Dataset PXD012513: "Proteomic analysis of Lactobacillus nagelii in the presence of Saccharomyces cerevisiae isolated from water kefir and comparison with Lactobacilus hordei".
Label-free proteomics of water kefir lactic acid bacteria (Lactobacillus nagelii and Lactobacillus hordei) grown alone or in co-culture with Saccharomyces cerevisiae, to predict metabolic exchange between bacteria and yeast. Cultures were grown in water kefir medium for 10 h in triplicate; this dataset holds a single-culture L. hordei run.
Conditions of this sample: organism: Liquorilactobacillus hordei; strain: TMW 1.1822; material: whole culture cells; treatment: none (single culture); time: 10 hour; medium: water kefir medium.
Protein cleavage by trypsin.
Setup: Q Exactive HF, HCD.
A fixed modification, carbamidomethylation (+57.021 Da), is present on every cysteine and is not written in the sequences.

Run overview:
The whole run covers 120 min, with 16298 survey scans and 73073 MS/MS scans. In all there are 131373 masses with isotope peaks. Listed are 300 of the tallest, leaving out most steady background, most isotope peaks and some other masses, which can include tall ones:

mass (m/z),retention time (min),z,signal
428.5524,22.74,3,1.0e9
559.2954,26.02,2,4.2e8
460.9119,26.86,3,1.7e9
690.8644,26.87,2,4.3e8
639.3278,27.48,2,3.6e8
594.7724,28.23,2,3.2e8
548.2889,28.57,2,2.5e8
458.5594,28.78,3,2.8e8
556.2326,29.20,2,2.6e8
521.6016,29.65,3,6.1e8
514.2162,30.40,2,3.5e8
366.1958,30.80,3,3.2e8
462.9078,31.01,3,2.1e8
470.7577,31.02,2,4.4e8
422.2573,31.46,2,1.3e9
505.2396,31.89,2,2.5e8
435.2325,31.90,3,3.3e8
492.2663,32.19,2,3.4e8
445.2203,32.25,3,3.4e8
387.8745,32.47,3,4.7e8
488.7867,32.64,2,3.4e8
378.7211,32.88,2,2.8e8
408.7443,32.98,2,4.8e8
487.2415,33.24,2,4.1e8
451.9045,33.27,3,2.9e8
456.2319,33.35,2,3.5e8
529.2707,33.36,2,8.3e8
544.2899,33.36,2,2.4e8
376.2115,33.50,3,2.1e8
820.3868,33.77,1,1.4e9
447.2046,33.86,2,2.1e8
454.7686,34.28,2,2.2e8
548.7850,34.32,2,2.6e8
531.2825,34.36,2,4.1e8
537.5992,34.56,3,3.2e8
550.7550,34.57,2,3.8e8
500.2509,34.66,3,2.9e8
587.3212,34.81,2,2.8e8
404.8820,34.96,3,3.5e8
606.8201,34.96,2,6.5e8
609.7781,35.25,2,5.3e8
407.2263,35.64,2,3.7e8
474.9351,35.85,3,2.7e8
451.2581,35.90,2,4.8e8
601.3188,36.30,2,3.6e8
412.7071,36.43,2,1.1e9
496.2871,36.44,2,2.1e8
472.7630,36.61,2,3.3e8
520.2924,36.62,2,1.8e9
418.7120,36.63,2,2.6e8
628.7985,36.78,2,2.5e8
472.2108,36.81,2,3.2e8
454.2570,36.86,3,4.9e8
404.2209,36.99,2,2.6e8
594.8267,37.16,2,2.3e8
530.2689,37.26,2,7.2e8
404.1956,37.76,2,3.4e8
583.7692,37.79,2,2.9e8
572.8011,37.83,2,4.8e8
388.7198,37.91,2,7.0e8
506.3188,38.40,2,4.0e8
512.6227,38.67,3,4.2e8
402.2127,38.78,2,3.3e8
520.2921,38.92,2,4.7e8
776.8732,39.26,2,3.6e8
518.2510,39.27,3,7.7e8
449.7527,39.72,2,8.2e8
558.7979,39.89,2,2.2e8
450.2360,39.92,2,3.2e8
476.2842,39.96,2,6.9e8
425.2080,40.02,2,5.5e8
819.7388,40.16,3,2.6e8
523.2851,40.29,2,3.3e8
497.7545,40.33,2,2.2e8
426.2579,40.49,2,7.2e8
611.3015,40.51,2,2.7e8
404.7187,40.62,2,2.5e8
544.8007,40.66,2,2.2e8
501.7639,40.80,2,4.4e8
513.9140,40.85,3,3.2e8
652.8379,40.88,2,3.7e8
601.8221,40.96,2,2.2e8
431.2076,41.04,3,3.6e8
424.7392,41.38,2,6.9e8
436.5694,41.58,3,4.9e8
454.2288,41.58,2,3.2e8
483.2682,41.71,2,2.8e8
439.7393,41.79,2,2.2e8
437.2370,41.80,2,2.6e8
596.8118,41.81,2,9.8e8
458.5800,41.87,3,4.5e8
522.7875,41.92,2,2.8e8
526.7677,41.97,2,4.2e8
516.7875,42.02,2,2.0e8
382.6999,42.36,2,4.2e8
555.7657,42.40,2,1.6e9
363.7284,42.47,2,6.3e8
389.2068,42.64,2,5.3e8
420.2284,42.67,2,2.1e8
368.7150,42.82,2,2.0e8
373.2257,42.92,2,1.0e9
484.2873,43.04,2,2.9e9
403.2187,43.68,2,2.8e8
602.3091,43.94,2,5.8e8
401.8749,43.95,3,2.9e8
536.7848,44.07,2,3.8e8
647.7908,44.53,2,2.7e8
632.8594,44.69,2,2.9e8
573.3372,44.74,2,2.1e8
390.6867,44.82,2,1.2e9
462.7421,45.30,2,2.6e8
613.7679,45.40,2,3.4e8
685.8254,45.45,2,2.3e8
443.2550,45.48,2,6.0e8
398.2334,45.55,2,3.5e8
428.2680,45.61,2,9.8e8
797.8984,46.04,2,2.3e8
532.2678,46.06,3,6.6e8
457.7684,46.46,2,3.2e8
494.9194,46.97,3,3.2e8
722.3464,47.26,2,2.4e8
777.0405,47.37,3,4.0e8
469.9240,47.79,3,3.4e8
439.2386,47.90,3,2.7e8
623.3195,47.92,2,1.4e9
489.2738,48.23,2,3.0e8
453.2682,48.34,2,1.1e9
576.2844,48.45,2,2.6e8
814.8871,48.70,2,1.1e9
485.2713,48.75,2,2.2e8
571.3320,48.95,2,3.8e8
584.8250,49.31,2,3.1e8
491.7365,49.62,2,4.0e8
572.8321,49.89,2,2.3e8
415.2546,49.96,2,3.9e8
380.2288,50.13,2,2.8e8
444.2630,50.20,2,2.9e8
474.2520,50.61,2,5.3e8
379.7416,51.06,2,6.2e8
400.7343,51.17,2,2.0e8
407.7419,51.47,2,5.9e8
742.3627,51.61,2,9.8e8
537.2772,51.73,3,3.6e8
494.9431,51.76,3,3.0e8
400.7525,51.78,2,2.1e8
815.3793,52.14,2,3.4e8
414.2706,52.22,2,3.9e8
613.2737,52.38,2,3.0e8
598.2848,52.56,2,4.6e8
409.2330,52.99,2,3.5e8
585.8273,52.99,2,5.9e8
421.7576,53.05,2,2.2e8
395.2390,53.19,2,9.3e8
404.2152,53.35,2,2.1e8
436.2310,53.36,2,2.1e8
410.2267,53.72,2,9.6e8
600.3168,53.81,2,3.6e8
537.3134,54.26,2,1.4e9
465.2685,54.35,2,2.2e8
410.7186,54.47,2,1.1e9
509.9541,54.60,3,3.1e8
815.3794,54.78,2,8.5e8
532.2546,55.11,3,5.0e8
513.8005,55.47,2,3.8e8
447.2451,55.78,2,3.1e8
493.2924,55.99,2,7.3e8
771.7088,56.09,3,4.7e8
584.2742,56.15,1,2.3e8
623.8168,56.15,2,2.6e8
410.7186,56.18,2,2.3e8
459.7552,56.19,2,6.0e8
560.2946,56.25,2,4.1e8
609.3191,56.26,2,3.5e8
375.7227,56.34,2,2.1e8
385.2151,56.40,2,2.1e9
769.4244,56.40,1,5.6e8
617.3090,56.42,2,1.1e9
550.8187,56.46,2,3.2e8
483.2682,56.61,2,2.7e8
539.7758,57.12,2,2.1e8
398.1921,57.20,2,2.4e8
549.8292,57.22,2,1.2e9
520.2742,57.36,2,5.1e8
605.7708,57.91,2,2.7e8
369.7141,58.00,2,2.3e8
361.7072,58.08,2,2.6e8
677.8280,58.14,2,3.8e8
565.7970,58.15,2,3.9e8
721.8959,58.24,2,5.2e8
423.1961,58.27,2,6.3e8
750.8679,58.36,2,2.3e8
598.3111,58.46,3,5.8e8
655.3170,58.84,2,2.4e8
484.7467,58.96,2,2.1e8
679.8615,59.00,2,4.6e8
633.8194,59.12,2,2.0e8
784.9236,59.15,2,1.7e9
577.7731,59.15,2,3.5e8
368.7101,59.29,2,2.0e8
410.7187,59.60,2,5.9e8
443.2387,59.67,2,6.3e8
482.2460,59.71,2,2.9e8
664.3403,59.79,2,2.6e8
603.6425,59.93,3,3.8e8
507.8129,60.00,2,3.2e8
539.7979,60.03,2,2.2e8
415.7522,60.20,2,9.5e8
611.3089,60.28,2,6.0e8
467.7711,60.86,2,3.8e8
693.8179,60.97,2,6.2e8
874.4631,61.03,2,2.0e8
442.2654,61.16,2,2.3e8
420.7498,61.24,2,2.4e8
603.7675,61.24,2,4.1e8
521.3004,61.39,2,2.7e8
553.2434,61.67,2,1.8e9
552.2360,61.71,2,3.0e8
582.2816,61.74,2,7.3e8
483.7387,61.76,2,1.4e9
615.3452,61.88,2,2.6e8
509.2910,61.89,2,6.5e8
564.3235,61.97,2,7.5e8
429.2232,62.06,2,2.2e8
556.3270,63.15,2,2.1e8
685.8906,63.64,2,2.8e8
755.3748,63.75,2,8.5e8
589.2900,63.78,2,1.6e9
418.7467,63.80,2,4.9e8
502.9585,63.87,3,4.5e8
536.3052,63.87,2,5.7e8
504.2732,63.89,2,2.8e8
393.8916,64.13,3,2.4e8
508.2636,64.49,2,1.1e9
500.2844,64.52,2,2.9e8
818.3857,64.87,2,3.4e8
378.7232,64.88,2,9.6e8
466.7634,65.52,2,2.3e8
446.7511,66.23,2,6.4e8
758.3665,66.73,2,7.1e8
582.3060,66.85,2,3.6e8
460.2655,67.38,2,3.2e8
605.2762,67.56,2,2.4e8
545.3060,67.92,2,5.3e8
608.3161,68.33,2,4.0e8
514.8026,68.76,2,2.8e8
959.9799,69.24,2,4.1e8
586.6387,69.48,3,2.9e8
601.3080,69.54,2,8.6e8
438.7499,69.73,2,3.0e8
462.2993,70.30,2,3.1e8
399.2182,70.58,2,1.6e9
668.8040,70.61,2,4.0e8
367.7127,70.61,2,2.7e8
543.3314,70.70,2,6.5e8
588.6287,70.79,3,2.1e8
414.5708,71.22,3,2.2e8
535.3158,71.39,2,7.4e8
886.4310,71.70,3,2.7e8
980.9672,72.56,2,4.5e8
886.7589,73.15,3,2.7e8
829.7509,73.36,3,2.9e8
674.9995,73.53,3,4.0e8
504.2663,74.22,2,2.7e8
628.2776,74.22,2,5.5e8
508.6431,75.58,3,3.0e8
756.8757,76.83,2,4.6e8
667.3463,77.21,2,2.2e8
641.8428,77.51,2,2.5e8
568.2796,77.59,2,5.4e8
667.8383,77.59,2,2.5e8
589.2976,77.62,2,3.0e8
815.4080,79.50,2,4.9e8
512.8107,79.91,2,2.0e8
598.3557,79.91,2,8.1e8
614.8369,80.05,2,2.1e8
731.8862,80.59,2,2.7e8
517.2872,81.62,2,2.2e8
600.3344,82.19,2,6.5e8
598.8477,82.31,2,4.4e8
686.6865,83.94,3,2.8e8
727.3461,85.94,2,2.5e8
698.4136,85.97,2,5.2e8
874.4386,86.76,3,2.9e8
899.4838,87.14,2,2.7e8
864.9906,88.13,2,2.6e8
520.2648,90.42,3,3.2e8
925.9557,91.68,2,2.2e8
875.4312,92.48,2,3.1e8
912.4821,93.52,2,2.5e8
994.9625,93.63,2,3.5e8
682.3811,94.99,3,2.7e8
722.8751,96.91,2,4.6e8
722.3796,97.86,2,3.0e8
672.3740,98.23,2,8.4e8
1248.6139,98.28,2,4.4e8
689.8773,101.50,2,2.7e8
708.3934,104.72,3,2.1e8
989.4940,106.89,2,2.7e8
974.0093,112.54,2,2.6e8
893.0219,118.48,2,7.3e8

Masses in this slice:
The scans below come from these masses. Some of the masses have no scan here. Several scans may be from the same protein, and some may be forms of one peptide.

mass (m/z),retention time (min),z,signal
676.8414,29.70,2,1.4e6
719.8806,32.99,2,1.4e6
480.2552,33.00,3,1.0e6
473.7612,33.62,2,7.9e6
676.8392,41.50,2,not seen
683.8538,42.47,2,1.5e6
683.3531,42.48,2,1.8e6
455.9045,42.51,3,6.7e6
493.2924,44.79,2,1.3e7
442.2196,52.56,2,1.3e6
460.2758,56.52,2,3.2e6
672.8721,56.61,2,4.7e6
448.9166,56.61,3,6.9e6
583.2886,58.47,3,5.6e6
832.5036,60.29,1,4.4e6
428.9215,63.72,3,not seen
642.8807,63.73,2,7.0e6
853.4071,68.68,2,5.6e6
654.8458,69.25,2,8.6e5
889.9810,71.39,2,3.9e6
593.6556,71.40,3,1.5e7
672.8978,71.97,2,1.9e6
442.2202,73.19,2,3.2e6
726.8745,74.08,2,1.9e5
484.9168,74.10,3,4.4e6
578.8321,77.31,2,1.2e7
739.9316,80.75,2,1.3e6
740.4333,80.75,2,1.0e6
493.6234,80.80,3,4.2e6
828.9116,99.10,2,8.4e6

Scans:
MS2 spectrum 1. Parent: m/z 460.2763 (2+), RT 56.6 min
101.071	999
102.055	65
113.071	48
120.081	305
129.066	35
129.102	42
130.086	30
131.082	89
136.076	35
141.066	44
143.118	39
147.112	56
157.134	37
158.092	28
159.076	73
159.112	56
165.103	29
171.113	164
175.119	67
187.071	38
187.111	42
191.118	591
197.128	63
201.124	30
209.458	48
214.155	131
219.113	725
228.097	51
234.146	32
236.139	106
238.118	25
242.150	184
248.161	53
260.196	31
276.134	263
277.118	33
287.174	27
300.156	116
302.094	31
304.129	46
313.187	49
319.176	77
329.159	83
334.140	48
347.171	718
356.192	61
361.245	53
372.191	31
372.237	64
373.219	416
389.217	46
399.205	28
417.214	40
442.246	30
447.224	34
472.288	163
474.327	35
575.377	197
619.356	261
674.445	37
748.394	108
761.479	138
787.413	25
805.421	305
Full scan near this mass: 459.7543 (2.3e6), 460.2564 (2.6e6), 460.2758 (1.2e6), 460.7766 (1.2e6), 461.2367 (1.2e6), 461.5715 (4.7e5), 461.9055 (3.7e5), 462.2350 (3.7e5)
What each peak is:
y1: 147.112
y2: 260.196
y3: 361.245
y4: 474.327
y5: 575.377
y6: 674.445
y7: 761.479
b2: 159.076
y1-H2O: 129.102
y1-NH3: 130.086
y7-H2O^2+: 372.237
b2-H2O: 141.066
b3-H2O: 228.097
a2: 131.082
Sequences that fit:
  GTSVTLTIK, probability 90%
Looks chimeric with: LGEFVPTR [z=2] - b2 171.113, y1 175.119, b3 300.156, y3 373.219, b4 447.224, y4 472.288, y5 619.356, y6 748.394, y7 805.421

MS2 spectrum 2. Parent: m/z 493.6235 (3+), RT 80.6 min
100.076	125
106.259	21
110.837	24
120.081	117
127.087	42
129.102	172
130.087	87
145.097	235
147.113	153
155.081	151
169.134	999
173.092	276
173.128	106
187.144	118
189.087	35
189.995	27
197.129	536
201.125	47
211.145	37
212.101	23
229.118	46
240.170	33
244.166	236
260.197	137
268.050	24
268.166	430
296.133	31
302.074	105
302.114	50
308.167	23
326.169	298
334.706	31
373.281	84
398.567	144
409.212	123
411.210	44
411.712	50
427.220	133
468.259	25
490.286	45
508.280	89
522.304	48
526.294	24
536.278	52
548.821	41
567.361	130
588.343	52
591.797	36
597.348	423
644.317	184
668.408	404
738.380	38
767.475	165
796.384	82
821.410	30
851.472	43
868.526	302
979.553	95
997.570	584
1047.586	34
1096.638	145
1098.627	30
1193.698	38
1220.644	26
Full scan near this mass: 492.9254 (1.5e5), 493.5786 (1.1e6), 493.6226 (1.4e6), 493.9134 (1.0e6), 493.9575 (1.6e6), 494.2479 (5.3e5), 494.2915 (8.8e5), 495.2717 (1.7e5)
What each peak is:
y1: 147.113
y2: 260.197
y3: 373.281
y3^2+: 187.144
y5: 567.361
y6: 668.408
y6^2+: 334.706
y7: 767.475
y8: 868.526
y9: 997.570
y10: 1096.638
y10^2+: 548.821
y11: 1193.698
y11^2+: 597.348
y11^3+: 398.567
b2: 173.092
y1-H2O: 129.102
y1-NH3: 130.087
y9-H2O: 979.553
y9-H2O^2+: 490.286
y11-H2O^2+: 588.343
b2-H2O: 155.081
b3-H2O: 268.166
a2: 145.097
int PV-CO: 169.134
int TV-CO: 173.128
int PV: 197.129
int TV: 201.125
int IP: 211.145
int VE: 229.118
int TGH: 296.133
int PVE: 326.169
int PVET: 427.220
Sequences that fit:
  ATIPVETVTGHLLK, probability 99%

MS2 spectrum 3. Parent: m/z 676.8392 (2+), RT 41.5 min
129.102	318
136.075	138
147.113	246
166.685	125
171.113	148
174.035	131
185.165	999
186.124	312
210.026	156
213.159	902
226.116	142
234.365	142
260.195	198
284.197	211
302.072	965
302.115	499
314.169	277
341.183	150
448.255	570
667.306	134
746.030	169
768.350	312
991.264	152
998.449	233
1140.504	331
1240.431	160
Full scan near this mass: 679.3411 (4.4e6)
What each peak is:
y1: 147.113
y6: 667.306
y7: 768.350
y9: 998.449
y11: 1140.504
b2: 213.159
b3: 284.197
y1-H2O: 129.102
a2: 185.165
int VA: 171.113
Sequences that fit:
  LVAATETSQAM[+15.9949]SK, probability 99%

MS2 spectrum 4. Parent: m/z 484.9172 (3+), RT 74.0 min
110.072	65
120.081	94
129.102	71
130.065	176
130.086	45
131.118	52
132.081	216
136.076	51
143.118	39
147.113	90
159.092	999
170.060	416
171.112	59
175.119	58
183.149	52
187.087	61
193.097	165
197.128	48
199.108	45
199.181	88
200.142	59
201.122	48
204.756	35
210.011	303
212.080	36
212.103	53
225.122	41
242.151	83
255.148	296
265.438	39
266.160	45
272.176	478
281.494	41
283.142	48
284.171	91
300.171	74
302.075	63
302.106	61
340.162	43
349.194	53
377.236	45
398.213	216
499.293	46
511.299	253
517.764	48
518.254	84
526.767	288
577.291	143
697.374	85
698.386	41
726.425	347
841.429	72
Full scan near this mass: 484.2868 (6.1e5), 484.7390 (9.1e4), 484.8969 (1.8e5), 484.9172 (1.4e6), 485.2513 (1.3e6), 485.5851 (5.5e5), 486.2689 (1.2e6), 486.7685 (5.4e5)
What each peak is:
y1: 147.113
y2: 284.171
y3: 398.213
y4: 511.299
y5: 697.374
y5^2+: 349.194
y7: 841.429
y9^2+: 526.767
y10^2+: 577.291
b2: 300.171
y1-H2O: 129.102
y1-NH3: 130.086
y2-H2O: 266.160
y9-H2O^2+: 517.764
y9-NH3^2+: 518.254
a2: 272.176
int TP-CO: 171.112
int TP: 199.108
int PN: 212.103
immonium H: 110.072
immonium W: 159.092
Sequences that fit:
  WLTPNGSWINHK, probability 99%

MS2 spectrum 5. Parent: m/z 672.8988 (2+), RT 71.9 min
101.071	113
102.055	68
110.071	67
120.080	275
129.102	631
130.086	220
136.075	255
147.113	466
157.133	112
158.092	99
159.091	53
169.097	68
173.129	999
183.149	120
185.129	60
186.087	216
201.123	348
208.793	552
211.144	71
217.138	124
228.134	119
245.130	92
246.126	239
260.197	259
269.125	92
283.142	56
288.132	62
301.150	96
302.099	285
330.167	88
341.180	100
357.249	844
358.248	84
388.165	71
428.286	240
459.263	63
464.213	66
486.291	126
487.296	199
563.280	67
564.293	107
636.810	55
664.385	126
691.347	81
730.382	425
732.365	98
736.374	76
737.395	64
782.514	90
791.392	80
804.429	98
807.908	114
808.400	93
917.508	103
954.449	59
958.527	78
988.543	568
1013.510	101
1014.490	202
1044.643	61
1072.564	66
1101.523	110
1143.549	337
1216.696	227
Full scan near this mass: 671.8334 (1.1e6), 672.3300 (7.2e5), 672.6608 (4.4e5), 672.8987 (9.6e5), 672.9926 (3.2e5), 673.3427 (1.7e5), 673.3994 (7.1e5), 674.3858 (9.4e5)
What each peak is:
y1: 147.113
y2: 260.197
y3: 357.249
y4: 428.286
y7: 782.514
y9: 1044.643
y11: 1216.696
b3: 301.150
b4: 464.213
b5: 563.280
b6: 691.347
b7: 804.429
b8: 917.508
b8^2+: 459.263
b9: 988.543
y1-H2O: 129.102
y1-NH3: 130.086
b2-NH3: 169.097
b3-H2O: 283.142
precursor-NH3^2+: 664.385
immonium Q: 101.071
immonium Y: 136.075
Sequences that fit:
  KGDYVQIIAPIK, probability 99%

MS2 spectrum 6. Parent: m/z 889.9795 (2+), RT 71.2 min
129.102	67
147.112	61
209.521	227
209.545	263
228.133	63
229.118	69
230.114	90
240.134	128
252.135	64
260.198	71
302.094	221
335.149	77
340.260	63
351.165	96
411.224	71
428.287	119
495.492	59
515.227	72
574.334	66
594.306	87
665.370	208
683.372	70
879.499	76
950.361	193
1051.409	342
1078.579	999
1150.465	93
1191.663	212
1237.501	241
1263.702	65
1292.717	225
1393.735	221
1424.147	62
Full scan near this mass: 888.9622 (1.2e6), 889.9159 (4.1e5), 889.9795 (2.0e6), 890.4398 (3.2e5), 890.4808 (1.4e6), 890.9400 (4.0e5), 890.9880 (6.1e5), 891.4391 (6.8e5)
What each peak is:
y1: 147.112
y2: 260.198
y9: 1078.579
y10: 1191.663
y11: 1292.717
y12: 1393.735
y1-H2O: 129.102
b3-H2O: 240.134
b7-H2O: 683.372
Sequences that fit:
  GTVQTTLPFTDKTELK, probability 90%

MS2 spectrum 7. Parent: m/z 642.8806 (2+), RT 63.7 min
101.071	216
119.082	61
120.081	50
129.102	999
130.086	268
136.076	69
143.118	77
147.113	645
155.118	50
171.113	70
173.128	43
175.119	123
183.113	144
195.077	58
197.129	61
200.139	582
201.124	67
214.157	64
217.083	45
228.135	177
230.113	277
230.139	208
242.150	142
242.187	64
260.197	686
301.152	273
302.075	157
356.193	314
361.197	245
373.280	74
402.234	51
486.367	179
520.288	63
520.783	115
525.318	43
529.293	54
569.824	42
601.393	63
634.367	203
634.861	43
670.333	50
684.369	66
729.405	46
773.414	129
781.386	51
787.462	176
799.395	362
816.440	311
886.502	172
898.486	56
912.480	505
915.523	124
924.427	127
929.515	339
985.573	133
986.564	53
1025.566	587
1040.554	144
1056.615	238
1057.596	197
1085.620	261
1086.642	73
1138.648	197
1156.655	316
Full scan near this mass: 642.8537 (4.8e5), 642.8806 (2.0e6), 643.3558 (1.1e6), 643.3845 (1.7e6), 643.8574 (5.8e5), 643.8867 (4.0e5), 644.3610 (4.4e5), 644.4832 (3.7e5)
What each peak is:
y1: 147.113
y2: 260.197
y3: 373.280
y4: 486.367
y5: 601.393
y7: 787.462
y8: 915.523
y10: 1085.620
y11: 1156.655
b2: 200.139
b7: 684.369
b8: 799.395
b9: 912.480
b10: 1025.566
b11: 1138.648
b11^2+: 569.824
y1-H2O: 129.102
y1-NH3: 130.086
y2-H2O: 242.187
y8-NH3: 898.486
b2-NH3: 183.113
b8-H2O: 781.386
precursor-NH3^2+: 634.367
int GL-CO: 143.118
int GL: 171.113
int LQ-CO: 214.157
int LQ: 242.150
immonium Q: 101.071
Sequences that fit:
  KAGLQADDIILK, probability 99%
Looks chimeric with: TQAVLGNLNEVK [z=2] - b2 230.113, b3 301.152, y7 773.414, y8 886.502, y9 985.573

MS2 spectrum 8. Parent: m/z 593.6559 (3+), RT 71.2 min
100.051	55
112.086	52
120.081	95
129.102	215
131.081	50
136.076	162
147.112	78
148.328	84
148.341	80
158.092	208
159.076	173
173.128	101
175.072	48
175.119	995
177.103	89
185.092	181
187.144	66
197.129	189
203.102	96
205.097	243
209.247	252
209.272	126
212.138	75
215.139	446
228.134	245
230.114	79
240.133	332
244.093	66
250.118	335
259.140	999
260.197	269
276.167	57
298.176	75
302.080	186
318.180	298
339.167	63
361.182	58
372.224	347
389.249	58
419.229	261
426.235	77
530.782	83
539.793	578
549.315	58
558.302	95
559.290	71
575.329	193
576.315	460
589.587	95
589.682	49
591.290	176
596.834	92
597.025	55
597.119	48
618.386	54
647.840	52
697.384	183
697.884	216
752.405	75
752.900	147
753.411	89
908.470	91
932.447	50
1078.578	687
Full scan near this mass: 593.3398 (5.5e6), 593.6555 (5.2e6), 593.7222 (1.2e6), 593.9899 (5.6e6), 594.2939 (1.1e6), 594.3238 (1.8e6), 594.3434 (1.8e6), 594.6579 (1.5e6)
The same neutral mass as scan 6, in a different charge state and at about the same time. Recurring here: scan 6's y1, y2 and y9.
What each peak is:
y1: 147.112
y2: 260.197
y5: 618.386
y9: 1078.578
y9^2+: 539.793
y12^2+: 697.384
b2: 159.076
y1-H2O: 129.102
y9-H2O^2+: 530.782
y13-H2O^2+: 752.405
y13-NH3^2+: 752.900
b3-H2O: 240.133
a2: 131.081
immonium F: 120.081
y12^2+ isotope: 697.884
Sequences that fit:
  GTVQTTLPFTDKTELK, probability 90%

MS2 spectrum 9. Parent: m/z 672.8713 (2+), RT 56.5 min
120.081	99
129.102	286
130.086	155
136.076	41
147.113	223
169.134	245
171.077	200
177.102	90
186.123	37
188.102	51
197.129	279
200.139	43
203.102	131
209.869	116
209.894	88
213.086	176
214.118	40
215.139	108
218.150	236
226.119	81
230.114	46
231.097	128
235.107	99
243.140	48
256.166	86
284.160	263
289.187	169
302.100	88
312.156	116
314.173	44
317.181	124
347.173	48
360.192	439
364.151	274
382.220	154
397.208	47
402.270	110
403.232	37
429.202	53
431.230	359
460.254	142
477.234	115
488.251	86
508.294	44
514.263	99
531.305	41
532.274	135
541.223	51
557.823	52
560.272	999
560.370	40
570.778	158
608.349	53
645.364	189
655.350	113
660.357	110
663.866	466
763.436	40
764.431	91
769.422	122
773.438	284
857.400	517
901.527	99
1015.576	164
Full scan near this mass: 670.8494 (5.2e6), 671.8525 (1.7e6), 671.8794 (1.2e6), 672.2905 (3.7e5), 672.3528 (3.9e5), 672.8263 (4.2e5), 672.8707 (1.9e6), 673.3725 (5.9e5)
What each peak is:
y1: 147.113
y2: 218.150
y3: 289.187
y4: 402.270
y5: 531.305
y6: 660.357
y7: 773.438
y8: 901.527
y9: 1015.576
y9^2+: 508.294
y10^2+: 557.823
y11^2+: 608.349
b2: 231.097
y1-H2O: 129.102
y1-NH3: 130.086
y2-H2O: 200.139
b2-H2O: 213.086
b3-H2O: 312.156
a2: 203.102
precursor-H2O^2+: 663.866
int LAA: 256.166
int ELA: 314.173
Sequences that fit:
  ETVNKLEELAAK, probability 99%

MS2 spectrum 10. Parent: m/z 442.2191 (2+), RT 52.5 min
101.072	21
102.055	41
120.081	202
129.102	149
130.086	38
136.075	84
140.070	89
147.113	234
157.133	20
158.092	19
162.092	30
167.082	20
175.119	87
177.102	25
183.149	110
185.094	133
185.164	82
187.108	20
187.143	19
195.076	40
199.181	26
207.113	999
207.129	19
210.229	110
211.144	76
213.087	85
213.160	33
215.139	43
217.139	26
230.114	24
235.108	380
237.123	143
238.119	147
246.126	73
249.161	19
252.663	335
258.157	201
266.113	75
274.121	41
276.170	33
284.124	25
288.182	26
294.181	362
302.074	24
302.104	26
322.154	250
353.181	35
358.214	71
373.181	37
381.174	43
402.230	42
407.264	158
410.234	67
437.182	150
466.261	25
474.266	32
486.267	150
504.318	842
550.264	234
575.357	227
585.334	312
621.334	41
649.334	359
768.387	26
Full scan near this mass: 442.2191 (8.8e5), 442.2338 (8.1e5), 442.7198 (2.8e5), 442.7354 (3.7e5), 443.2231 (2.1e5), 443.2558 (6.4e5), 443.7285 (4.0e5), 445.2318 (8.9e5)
What each peak is:
y1: 175.119
y2: 322.154
y3: 437.182
y4: 550.264
y5: 649.334
b2: 235.108
y1-NH3: 158.092
y2-CH4SO: 258.157
y3-CH4SO: 373.181
y4-CH4SO: 486.267
y5-CH4SO: 585.334
a2: 207.113
immonium F: 120.081
Sequences that fit:
  SFVIDM[+15.9949]R, probability 99%

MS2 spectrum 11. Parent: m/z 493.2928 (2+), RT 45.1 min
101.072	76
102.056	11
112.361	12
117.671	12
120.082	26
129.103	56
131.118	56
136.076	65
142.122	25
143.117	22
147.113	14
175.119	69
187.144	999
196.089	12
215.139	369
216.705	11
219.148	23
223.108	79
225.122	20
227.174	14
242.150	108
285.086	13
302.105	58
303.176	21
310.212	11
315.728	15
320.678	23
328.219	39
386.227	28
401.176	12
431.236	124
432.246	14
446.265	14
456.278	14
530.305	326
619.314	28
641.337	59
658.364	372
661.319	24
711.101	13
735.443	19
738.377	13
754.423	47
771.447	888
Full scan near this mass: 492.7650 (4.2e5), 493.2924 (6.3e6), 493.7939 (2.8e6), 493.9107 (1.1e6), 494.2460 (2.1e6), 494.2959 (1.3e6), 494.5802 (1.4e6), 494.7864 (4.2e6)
What each peak is:
y1: 175.119
y2: 303.176
y3: 431.236
y4: 530.305
y5: 658.364
y6: 771.447
y6^2+: 386.227
b2: 215.139
b3: 328.219
b4: 456.278
y5-NH3: 641.337
y6-NH3: 754.423
b3-H2O: 310.212
a2: 187.144
int IL: 227.174
int LQ: 242.150
immonium Q: 101.072
Sequences that fit:
  TILQVQQR, probability 99%

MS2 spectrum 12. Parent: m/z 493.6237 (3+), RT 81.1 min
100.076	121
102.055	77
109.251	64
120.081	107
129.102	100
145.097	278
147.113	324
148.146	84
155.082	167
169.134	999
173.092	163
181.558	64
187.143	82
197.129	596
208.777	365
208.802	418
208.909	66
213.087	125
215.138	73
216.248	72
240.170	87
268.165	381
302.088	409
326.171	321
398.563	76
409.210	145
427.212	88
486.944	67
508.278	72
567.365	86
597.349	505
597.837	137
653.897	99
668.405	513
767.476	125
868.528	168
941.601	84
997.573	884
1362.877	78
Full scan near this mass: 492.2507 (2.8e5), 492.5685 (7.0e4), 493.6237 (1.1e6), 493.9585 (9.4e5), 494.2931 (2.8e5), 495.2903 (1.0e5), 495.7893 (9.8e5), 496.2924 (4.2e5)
Same precursor as scan 2 and at about the same time. Shared peaks include scan 2's y1, y3^2+, y5, y6, y7, y8, y9 and y11^2+.
What each peak is:
y1: 147.113
y3^2+: 187.143
y5: 567.365
y6: 668.405
y7: 767.476
y8: 868.528
y9: 997.573
y11^2+: 597.349
y12^2+: 653.897
b2: 173.092
y1-H2O: 129.102
b2-H2O: 155.082
b3-H2O: 268.165
a2: 145.097
int PV-CO: 169.134
int PV: 197.129
int TI: 215.138
int PVE: 326.171
immonium E: 102.055
Sequences that fit:
  ATIPVETVTGHLLK, probability 99%

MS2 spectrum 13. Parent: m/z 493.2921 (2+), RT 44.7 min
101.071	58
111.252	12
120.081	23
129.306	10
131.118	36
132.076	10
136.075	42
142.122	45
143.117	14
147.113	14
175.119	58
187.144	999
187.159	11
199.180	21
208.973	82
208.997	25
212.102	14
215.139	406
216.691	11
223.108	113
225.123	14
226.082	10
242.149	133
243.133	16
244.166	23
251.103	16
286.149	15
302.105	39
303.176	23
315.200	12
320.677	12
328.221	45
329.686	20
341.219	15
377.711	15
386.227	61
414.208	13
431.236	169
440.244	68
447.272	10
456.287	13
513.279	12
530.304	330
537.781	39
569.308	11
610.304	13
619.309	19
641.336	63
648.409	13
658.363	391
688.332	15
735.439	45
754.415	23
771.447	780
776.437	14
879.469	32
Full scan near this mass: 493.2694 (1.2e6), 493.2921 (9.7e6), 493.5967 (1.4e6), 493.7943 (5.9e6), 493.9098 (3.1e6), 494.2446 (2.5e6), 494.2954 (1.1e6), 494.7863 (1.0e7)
Same precursor as scan 11 and at about the same time. The peaks in common include that scan's b3, y1, y2, y3, y4, y5, y6 and y6^2+.
What each peak is:
y1: 175.119
y2: 303.176
y3: 431.236
y4: 530.304
y5: 658.363
y5^2+: 329.686
y6: 771.447
y6^2+: 386.227
b2: 215.139
b3: 328.221
y2-NH3: 286.149
y3-NH3: 414.208
y4-NH3: 513.279
y5-NH3: 641.336
y6-NH3: 754.415
y6-NH3^2+: 377.711
a2: 187.144
int LQ: 242.149
int LQV: 341.219
immonium Q: 101.071
Sequences that fit:
  TILQVQQR, probability 99%

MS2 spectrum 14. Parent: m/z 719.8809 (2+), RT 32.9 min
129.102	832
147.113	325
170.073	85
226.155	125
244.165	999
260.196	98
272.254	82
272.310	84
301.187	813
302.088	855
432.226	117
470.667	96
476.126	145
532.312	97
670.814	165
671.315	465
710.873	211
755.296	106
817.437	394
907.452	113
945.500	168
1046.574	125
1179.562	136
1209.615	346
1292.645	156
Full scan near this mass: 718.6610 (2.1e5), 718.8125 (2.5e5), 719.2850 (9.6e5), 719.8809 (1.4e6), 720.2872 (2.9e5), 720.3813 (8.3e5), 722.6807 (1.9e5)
What each peak is:
y1: 147.113
y2: 260.196
y5: 532.312
y8: 817.437
y9: 945.500
y11: 1209.615
b8: 907.452
b11: 1179.562
b12: 1292.645
y1-H2O: 129.102
precursor-H2O^2+: 710.873
Sequences that fit:
  KTYTQGEVSGQIK, probability 99%

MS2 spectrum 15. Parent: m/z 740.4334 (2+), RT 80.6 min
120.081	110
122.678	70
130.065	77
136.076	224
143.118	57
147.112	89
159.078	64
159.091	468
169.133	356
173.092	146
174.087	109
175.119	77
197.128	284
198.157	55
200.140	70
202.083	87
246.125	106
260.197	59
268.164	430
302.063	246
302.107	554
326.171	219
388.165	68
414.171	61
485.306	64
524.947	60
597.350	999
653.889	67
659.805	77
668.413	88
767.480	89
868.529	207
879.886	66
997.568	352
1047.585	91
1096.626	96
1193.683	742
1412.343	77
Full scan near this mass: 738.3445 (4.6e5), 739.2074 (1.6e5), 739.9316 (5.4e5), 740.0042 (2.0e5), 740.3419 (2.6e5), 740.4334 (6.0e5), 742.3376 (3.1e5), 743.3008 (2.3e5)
What each peak is:
y1: 147.112
y2: 260.197
y6: 668.413
y7: 767.480
y8: 868.529
y9: 997.568
y10: 1096.626
y11: 1193.683
y11^2+: 597.350
y12^2+: 653.889
b2: 173.092
b3-H2O: 268.164
int TG: 159.078
int PV-CO: 169.133
int PV: 197.128
int PVE: 326.171
Sequences that fit:
  ATIPVETVTGHLLK picked at isotope +1, probability 99%

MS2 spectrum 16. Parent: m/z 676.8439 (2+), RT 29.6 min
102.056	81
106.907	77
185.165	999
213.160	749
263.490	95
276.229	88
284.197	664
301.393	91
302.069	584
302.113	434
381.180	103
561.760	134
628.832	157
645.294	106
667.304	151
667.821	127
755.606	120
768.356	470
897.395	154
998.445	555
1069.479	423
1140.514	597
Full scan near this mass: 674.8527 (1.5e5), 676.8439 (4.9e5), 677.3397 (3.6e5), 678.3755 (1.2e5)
The same precursor as scan 3, but 12 min earlier. Recurring here: that scan's b2, b3, y6, y7, y9 and y11.
What each peak is:
y3: 381.180
y6: 667.304
y7: 768.356
y8: 897.395
y9: 998.445
y10: 1069.479
y11: 1140.514
b2: 213.160
b3: 284.197
y11-H2O^2+: 561.760
a2: 185.165
immonium E: 102.056
Sequences that fit:
  LVAATETSQAM[+15.9949]SK, probability 90%

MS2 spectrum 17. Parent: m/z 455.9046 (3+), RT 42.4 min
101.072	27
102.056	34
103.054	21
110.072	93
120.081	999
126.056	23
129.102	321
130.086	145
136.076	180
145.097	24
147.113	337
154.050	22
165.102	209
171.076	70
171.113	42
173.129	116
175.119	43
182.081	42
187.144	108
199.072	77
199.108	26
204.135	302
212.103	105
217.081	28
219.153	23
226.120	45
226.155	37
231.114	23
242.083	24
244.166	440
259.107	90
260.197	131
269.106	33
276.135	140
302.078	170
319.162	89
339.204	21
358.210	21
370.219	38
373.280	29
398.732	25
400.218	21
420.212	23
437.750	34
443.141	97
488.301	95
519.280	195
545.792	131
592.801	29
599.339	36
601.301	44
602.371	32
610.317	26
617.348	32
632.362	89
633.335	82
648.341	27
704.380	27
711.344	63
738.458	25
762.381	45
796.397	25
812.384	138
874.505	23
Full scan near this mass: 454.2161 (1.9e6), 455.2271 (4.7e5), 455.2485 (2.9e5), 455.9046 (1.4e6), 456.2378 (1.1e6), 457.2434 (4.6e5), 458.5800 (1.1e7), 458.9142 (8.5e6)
What each peak is:
y1: 147.113
y2: 204.135
y3: 319.162
y5: 519.280
y6: 632.362
y8: 874.505
y8^2+: 437.750
y10^2+: 545.792
b2: 276.135
y1-H2O: 129.102
y1-NH3: 130.086
y4-H2O: 400.218
b2-NH3: 259.107
b11-H2O^2+: 601.301
int TD-H2O: 199.072
int TD: 217.081
immonium Q: 101.072
immonium F: 120.081
Sequences that fit:
  FQTDNKLTVDGK, probability 99%

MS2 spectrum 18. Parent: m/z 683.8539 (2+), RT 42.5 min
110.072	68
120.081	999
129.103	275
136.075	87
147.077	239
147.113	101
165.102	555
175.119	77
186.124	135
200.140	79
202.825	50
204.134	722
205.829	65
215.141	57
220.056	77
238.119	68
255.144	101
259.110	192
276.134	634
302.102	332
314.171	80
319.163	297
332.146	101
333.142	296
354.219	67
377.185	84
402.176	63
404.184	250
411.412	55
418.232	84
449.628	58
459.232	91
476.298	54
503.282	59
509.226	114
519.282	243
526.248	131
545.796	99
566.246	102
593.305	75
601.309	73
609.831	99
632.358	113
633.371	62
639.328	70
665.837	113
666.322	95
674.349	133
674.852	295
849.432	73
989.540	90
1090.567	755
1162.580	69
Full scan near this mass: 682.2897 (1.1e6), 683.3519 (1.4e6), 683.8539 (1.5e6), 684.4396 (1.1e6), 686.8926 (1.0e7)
What each peak is:
y1: 147.113
y2: 204.134
y3: 319.163
y4: 418.232
y5: 519.282
y6: 632.358
y9: 989.540
y10: 1090.567
y10^2+: 545.796
y11^2+: 609.831
b2: 276.134
b3: 377.185
b10: 1162.580
y1-H2O: 129.103
y2-H2O: 186.124
y11-NH3^2+: 601.309
b2-NH3: 259.110
precursor-H2O^2+: 674.349
precursor-NH3^2+: 674.852
int LT: 215.141
immonium F: 120.081
Sequences that fit:
  FQTDNKLTVDGK picked at isotope +1, probability 99%

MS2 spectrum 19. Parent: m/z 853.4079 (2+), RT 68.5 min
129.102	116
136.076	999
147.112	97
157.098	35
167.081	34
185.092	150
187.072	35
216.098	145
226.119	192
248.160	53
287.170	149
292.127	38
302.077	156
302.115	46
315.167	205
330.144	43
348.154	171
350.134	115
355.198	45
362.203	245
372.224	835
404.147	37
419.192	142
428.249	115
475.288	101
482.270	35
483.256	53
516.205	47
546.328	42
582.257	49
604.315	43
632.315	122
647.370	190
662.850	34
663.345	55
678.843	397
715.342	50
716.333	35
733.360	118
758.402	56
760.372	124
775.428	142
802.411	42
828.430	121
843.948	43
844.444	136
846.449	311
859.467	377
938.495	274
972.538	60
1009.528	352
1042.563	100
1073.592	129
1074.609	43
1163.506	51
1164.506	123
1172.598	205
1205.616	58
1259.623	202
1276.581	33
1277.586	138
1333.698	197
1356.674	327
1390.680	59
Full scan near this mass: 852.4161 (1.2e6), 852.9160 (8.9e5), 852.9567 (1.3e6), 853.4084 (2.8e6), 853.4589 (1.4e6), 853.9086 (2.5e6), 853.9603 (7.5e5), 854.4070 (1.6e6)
What each peak is:
y1: 147.112
y2: 248.160
y3: 362.203
y4: 475.288
y5: 546.328
y6: 647.370
y7: 775.428
y8: 938.495
y9: 1009.528
y10: 1172.598
y11: 1259.623
y12: 1356.674
y12^2+: 678.843
y13^2+: 760.372
b2: 187.072
b3: 350.134
y1-H2O: 129.102
y7-NH3: 758.402
b5-H2O: 516.205
int PS-CO: 157.098
int PS-H2O: 167.081
int PS: 185.092
int YQ: 292.127
int YPS-H2O: 330.144
int YPS: 348.154
int PSYA: 419.192
int PSYAY: 582.257
immonium Y: 136.076
Sequences that fit:
  ADYPSYAYQTAINTK, probability 99%
Looks chimeric with: TGGVILCNADNLEEAK [z=2] - b3 216.098, b4 315.167, b5 428.249, y10 1163.506, y11 1276.581

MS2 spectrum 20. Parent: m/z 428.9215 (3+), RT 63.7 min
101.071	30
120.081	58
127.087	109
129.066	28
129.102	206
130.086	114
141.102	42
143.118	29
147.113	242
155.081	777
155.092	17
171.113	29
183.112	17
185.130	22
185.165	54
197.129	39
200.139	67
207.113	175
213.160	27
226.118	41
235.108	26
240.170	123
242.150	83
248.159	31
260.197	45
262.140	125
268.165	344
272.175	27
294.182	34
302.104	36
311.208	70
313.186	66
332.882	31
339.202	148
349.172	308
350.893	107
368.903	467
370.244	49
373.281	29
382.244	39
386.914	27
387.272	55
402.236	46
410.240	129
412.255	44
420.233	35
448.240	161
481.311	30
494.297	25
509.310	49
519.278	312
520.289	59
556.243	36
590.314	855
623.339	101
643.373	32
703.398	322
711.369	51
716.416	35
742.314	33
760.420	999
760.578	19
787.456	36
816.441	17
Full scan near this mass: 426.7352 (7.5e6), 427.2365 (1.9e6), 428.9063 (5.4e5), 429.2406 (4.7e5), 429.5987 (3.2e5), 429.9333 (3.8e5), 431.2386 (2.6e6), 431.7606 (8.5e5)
Same neutral mass as scan 7, in a different charge state and at about the same time. Shared peaks include scan 7's b2, y1, y2, y3 and y7.
What each peak is:
y1: 147.113
y2: 260.197
y3: 373.281
y6: 716.416
y7: 787.456
b2: 200.139
b4: 370.244
y1-H2O: 129.102
y1-NH3: 130.086
b2-NH3: 183.112
b3-H2O^2+: 120.081
immonium Q: 101.071
Sequences that fit:
  KAGLQADDIILK, probability 90%

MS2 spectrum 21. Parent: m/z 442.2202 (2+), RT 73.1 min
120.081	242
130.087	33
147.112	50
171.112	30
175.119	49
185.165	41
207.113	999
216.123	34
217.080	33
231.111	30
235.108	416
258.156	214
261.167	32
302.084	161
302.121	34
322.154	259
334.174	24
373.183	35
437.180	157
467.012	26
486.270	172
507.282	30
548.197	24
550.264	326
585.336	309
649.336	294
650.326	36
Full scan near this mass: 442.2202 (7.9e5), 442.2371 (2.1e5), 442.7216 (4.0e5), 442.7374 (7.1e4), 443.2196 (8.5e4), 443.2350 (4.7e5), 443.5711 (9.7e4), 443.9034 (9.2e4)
The same precursor as scan 10, but 21 min later. Recurring here: scan 10's b2, y1, y2, y3, y4 and y5.
What each peak is:
y1: 175.119
y2: 322.154
y3: 437.180
y4: 550.264
y5: 649.336
b2: 235.108
b3: 334.174
y2-CH4SO: 258.156
y3-CH4SO: 373.183
y4-CH4SO: 486.270
y5-CH4SO: 585.336
a2: 207.113
immonium F: 120.081
Sequences that fit:
  SFVIDM[+15.9949]R, probability 99%

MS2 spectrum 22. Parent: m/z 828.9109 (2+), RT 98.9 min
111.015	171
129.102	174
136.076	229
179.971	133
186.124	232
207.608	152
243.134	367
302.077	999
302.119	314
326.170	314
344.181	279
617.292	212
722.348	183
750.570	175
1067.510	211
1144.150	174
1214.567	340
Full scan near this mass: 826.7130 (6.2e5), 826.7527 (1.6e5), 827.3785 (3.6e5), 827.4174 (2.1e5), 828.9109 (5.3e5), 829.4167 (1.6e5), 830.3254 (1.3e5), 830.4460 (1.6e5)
What each peak is:
y5: 617.292
y9: 1067.510
y10: 1214.567
b2: 243.134
b3: 344.181
y1-H2O: 129.102
b3-H2O: 326.170
immonium Y: 136.076
Sequences that fit:
  IETVFSSLYSGYYK, probability 90%

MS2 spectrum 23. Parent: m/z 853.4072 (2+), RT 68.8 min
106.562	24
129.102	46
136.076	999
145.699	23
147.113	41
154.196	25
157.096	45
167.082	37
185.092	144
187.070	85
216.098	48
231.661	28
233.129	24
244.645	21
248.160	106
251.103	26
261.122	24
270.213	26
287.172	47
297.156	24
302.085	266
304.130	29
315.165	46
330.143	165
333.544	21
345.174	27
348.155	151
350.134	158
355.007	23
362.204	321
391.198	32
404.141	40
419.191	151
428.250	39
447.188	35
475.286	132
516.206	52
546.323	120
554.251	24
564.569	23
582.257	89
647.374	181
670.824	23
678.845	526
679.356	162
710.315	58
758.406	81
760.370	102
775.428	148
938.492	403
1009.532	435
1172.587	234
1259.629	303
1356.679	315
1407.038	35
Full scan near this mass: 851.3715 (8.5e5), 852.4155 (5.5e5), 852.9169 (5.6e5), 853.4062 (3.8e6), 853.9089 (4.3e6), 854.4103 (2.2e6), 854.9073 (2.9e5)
The same precursor as scan 19 and at about the same time. Shared peaks include that scan's y7, y8, y9, y10, y11, y12, y12^2+ and y13^2+.
What each peak is:
y1: 147.113
y2: 248.160
y3: 362.204
y4: 475.286
y5: 546.323
y6: 647.374
y7: 775.428
y8: 938.492
y9: 1009.532
y10: 1172.587
y11: 1259.629
y12: 1356.679
y12^2+: 678.845
y13^2+: 760.370
b2: 187.070
b3: 350.134
b4: 447.188
y1-H2O: 129.102
y3-NH3: 345.174
y7-NH3: 758.406
b5-H2O: 516.206
a4: 419.191
int PS-CO: 157.096
int PS-H2O: 167.082
int PS: 185.092
int NT: 216.098
int YP-CO: 233.129
int SY: 251.103
int YP: 261.122
int YPS-H2O: 330.143
int YPS: 348.155
int PSYAY: 582.257
int PSYAYQ: 710.315
immonium Y: 136.076
Sequences that fit:
  ADYPSYAYQTAINTK, probability 99%

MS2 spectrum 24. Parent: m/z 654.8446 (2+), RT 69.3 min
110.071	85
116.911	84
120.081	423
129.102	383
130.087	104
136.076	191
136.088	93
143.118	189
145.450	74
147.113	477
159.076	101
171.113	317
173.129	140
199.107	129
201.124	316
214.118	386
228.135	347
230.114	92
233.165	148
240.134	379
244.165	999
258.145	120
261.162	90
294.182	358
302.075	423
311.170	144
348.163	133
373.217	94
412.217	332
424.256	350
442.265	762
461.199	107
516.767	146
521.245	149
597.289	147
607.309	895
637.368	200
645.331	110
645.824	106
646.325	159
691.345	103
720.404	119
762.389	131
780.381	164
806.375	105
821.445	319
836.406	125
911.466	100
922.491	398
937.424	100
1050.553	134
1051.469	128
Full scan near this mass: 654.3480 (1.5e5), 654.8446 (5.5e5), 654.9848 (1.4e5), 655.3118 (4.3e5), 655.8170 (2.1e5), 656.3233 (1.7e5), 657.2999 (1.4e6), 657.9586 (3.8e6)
What each peak is:
y1: 147.113
y5: 607.309
y6: 720.404
y7: 821.445
y8: 922.491
y9: 1050.553
b2: 159.076
b3: 258.145
y1-H2O: 129.102
y1-NH3: 130.087
y9-H2O^2+: 516.767
b3-H2O: 240.134
precursor-H2O^2+: 645.331
precursor-NH3^2+: 645.824
immonium F: 120.081
precursor-NH3^2+ isotope: 646.325
Sequences that fit:
  GTVQTTLPFTDK picked at isotope +1, probability 99%

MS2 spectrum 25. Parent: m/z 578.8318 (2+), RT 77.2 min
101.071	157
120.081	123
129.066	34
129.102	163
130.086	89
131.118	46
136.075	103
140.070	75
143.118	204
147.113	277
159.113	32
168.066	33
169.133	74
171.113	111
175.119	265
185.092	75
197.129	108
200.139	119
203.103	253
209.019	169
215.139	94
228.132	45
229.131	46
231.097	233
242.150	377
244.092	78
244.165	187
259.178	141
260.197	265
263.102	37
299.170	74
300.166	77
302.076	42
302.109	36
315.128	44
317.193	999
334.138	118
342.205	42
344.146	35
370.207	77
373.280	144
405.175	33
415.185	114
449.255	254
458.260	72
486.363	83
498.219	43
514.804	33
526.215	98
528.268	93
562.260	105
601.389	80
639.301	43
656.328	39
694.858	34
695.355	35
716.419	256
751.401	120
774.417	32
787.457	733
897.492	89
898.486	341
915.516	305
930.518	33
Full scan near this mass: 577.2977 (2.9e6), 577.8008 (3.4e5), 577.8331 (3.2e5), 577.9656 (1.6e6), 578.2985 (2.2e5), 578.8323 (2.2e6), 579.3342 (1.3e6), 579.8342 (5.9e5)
Against scan 20, the neutral mass is about 128.09 Da lighter. The peaks in common include that scan's y1, y2, y3, y6 and y7. Shifted by that mass: scan 20's b4 to 242.150 (b3 here).
What each peak is:
y1: 147.113
y2: 260.197
y3: 373.280
y4: 486.363
y5: 601.389
y6: 716.419
y7: 787.457
y8: 915.516
y8^2+: 458.260
y9^2+: 514.804
b2: 129.066
b3: 242.150
b4: 370.207
y1-H2O: 129.102
y1-NH3: 130.086
y8-H2O: 897.492
y8-NH3: 898.486
y8-H2O^2+: 449.255
a2: 101.071
int GL-CO: 143.118
int GL: 171.113
int GLQ: 299.170
int QAD: 315.128
int DDI: 344.146
int ADDI: 415.185
Sequences that fit:
  AGLQADDIILK, probability 99%

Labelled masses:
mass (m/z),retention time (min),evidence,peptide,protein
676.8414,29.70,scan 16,LVAATETSQAM[+15.9949]SK,Peptidase S41 (A0A3Q8C9M8)
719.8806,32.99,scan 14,KTYTQGEVSGQIK,Peptidase S41 (A0A3Q8C9M8)
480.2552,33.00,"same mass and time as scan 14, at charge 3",KTYTQGEVSGQIK,Peptidase S41 (A0A3Q8C9M8)
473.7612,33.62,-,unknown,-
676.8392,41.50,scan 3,LVAATETSQAM[+15.9949]SK,Peptidase S41 (A0A3Q8C9M8)
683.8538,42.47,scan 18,FQTDNKLTVDGK picked at isotope +1,Peptidase S41 (A0A3Q8C9M8)
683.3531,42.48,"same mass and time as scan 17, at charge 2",FQTDNKLTVDGK,Peptidase S41 (A0A3Q8C9M8)
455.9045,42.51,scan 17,FQTDNKLTVDGK,Peptidase S41 (A0A3Q8C9M8)
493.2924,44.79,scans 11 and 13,TILQVQQR,Peptidase S41 (A0A3Q8C9M8)
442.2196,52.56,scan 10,SFVIDM[+15.9949]R,Peptidase S41 (A0A3Q8C9M8)
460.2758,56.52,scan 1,GTSVTLTIK,Peptidase S41 (A0A3Q8C9M8)
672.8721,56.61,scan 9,ETVNKLEELAAK,Peptidase S41 (A0A3Q8C9M8)
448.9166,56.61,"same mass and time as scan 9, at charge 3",ETVNKLEELAAK,Peptidase S41 (A0A3Q8C9M8)
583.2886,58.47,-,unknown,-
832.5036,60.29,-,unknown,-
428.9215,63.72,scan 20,KAGLQADDIILK,Peptidase S41 (A0A3Q8C9M8)
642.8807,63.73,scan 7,KAGLQADDIILK,Peptidase S41 (A0A3Q8C9M8)
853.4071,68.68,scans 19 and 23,ADYPSYAYQTAINTK,Peptidase S41 (A0A3Q8C9M8)
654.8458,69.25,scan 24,GTVQTTLPFTDK picked at isotope +1,Peptidase S41 (A0A3Q8C9M8)
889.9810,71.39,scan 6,GTVQTTLPFTDKTELK,Peptidase S41 (A0A3Q8C9M8)
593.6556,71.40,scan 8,GTVQTTLPFTDKTELK,Peptidase S41 (A0A3Q8C9M8)
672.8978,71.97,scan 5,KGDYVQIIAPIK,Peptidase S41 (A0A3Q8C9M8)
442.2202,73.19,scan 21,SFVIDM[+15.9949]R,Peptidase S41 (A0A3Q8C9M8)
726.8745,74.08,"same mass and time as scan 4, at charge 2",WLTPNGSWINHK,Peptidase S41 (A0A3Q8C9M8)
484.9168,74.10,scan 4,WLTPNGSWINHK,Peptidase S41 (A0A3Q8C9M8)
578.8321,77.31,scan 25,AGLQADDIILK,Peptidase S41 (A0A3Q8C9M8)
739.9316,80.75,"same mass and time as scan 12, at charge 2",ATIPVETVTGHLLK,Peptidase S41 (A0A3Q8C9M8)
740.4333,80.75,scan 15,ATIPVETVTGHLLK picked at isotope +1,Peptidase S41 (A0A3Q8C9M8)
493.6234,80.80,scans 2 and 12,ATIPVETVTGHLLK,Peptidase S41 (A0A3Q8C9M8)
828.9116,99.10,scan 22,IETVFSSLYSGYYK,Peptidase S41 (A0A3Q8C9M8)

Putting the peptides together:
- Scans 1, 2, 3, 4, 5, 6, 7, 8, 9, 10, 11, 12, 13, 14, 15, 16, 17, 18, 19, 20, 21, 22, 23, 24 and 25: 16 peptides of Peptidase S41 (BSQ49_06310, A0A3Q8C9M8, Liquorilactobacillus hordei). These scans cover residues 48-74, 127-138, 144-155, 178-186, 199-212, 247-253, 276-283, 342-357, 363-374, 382-409, 440-451 and 455-466 of its 485 residues.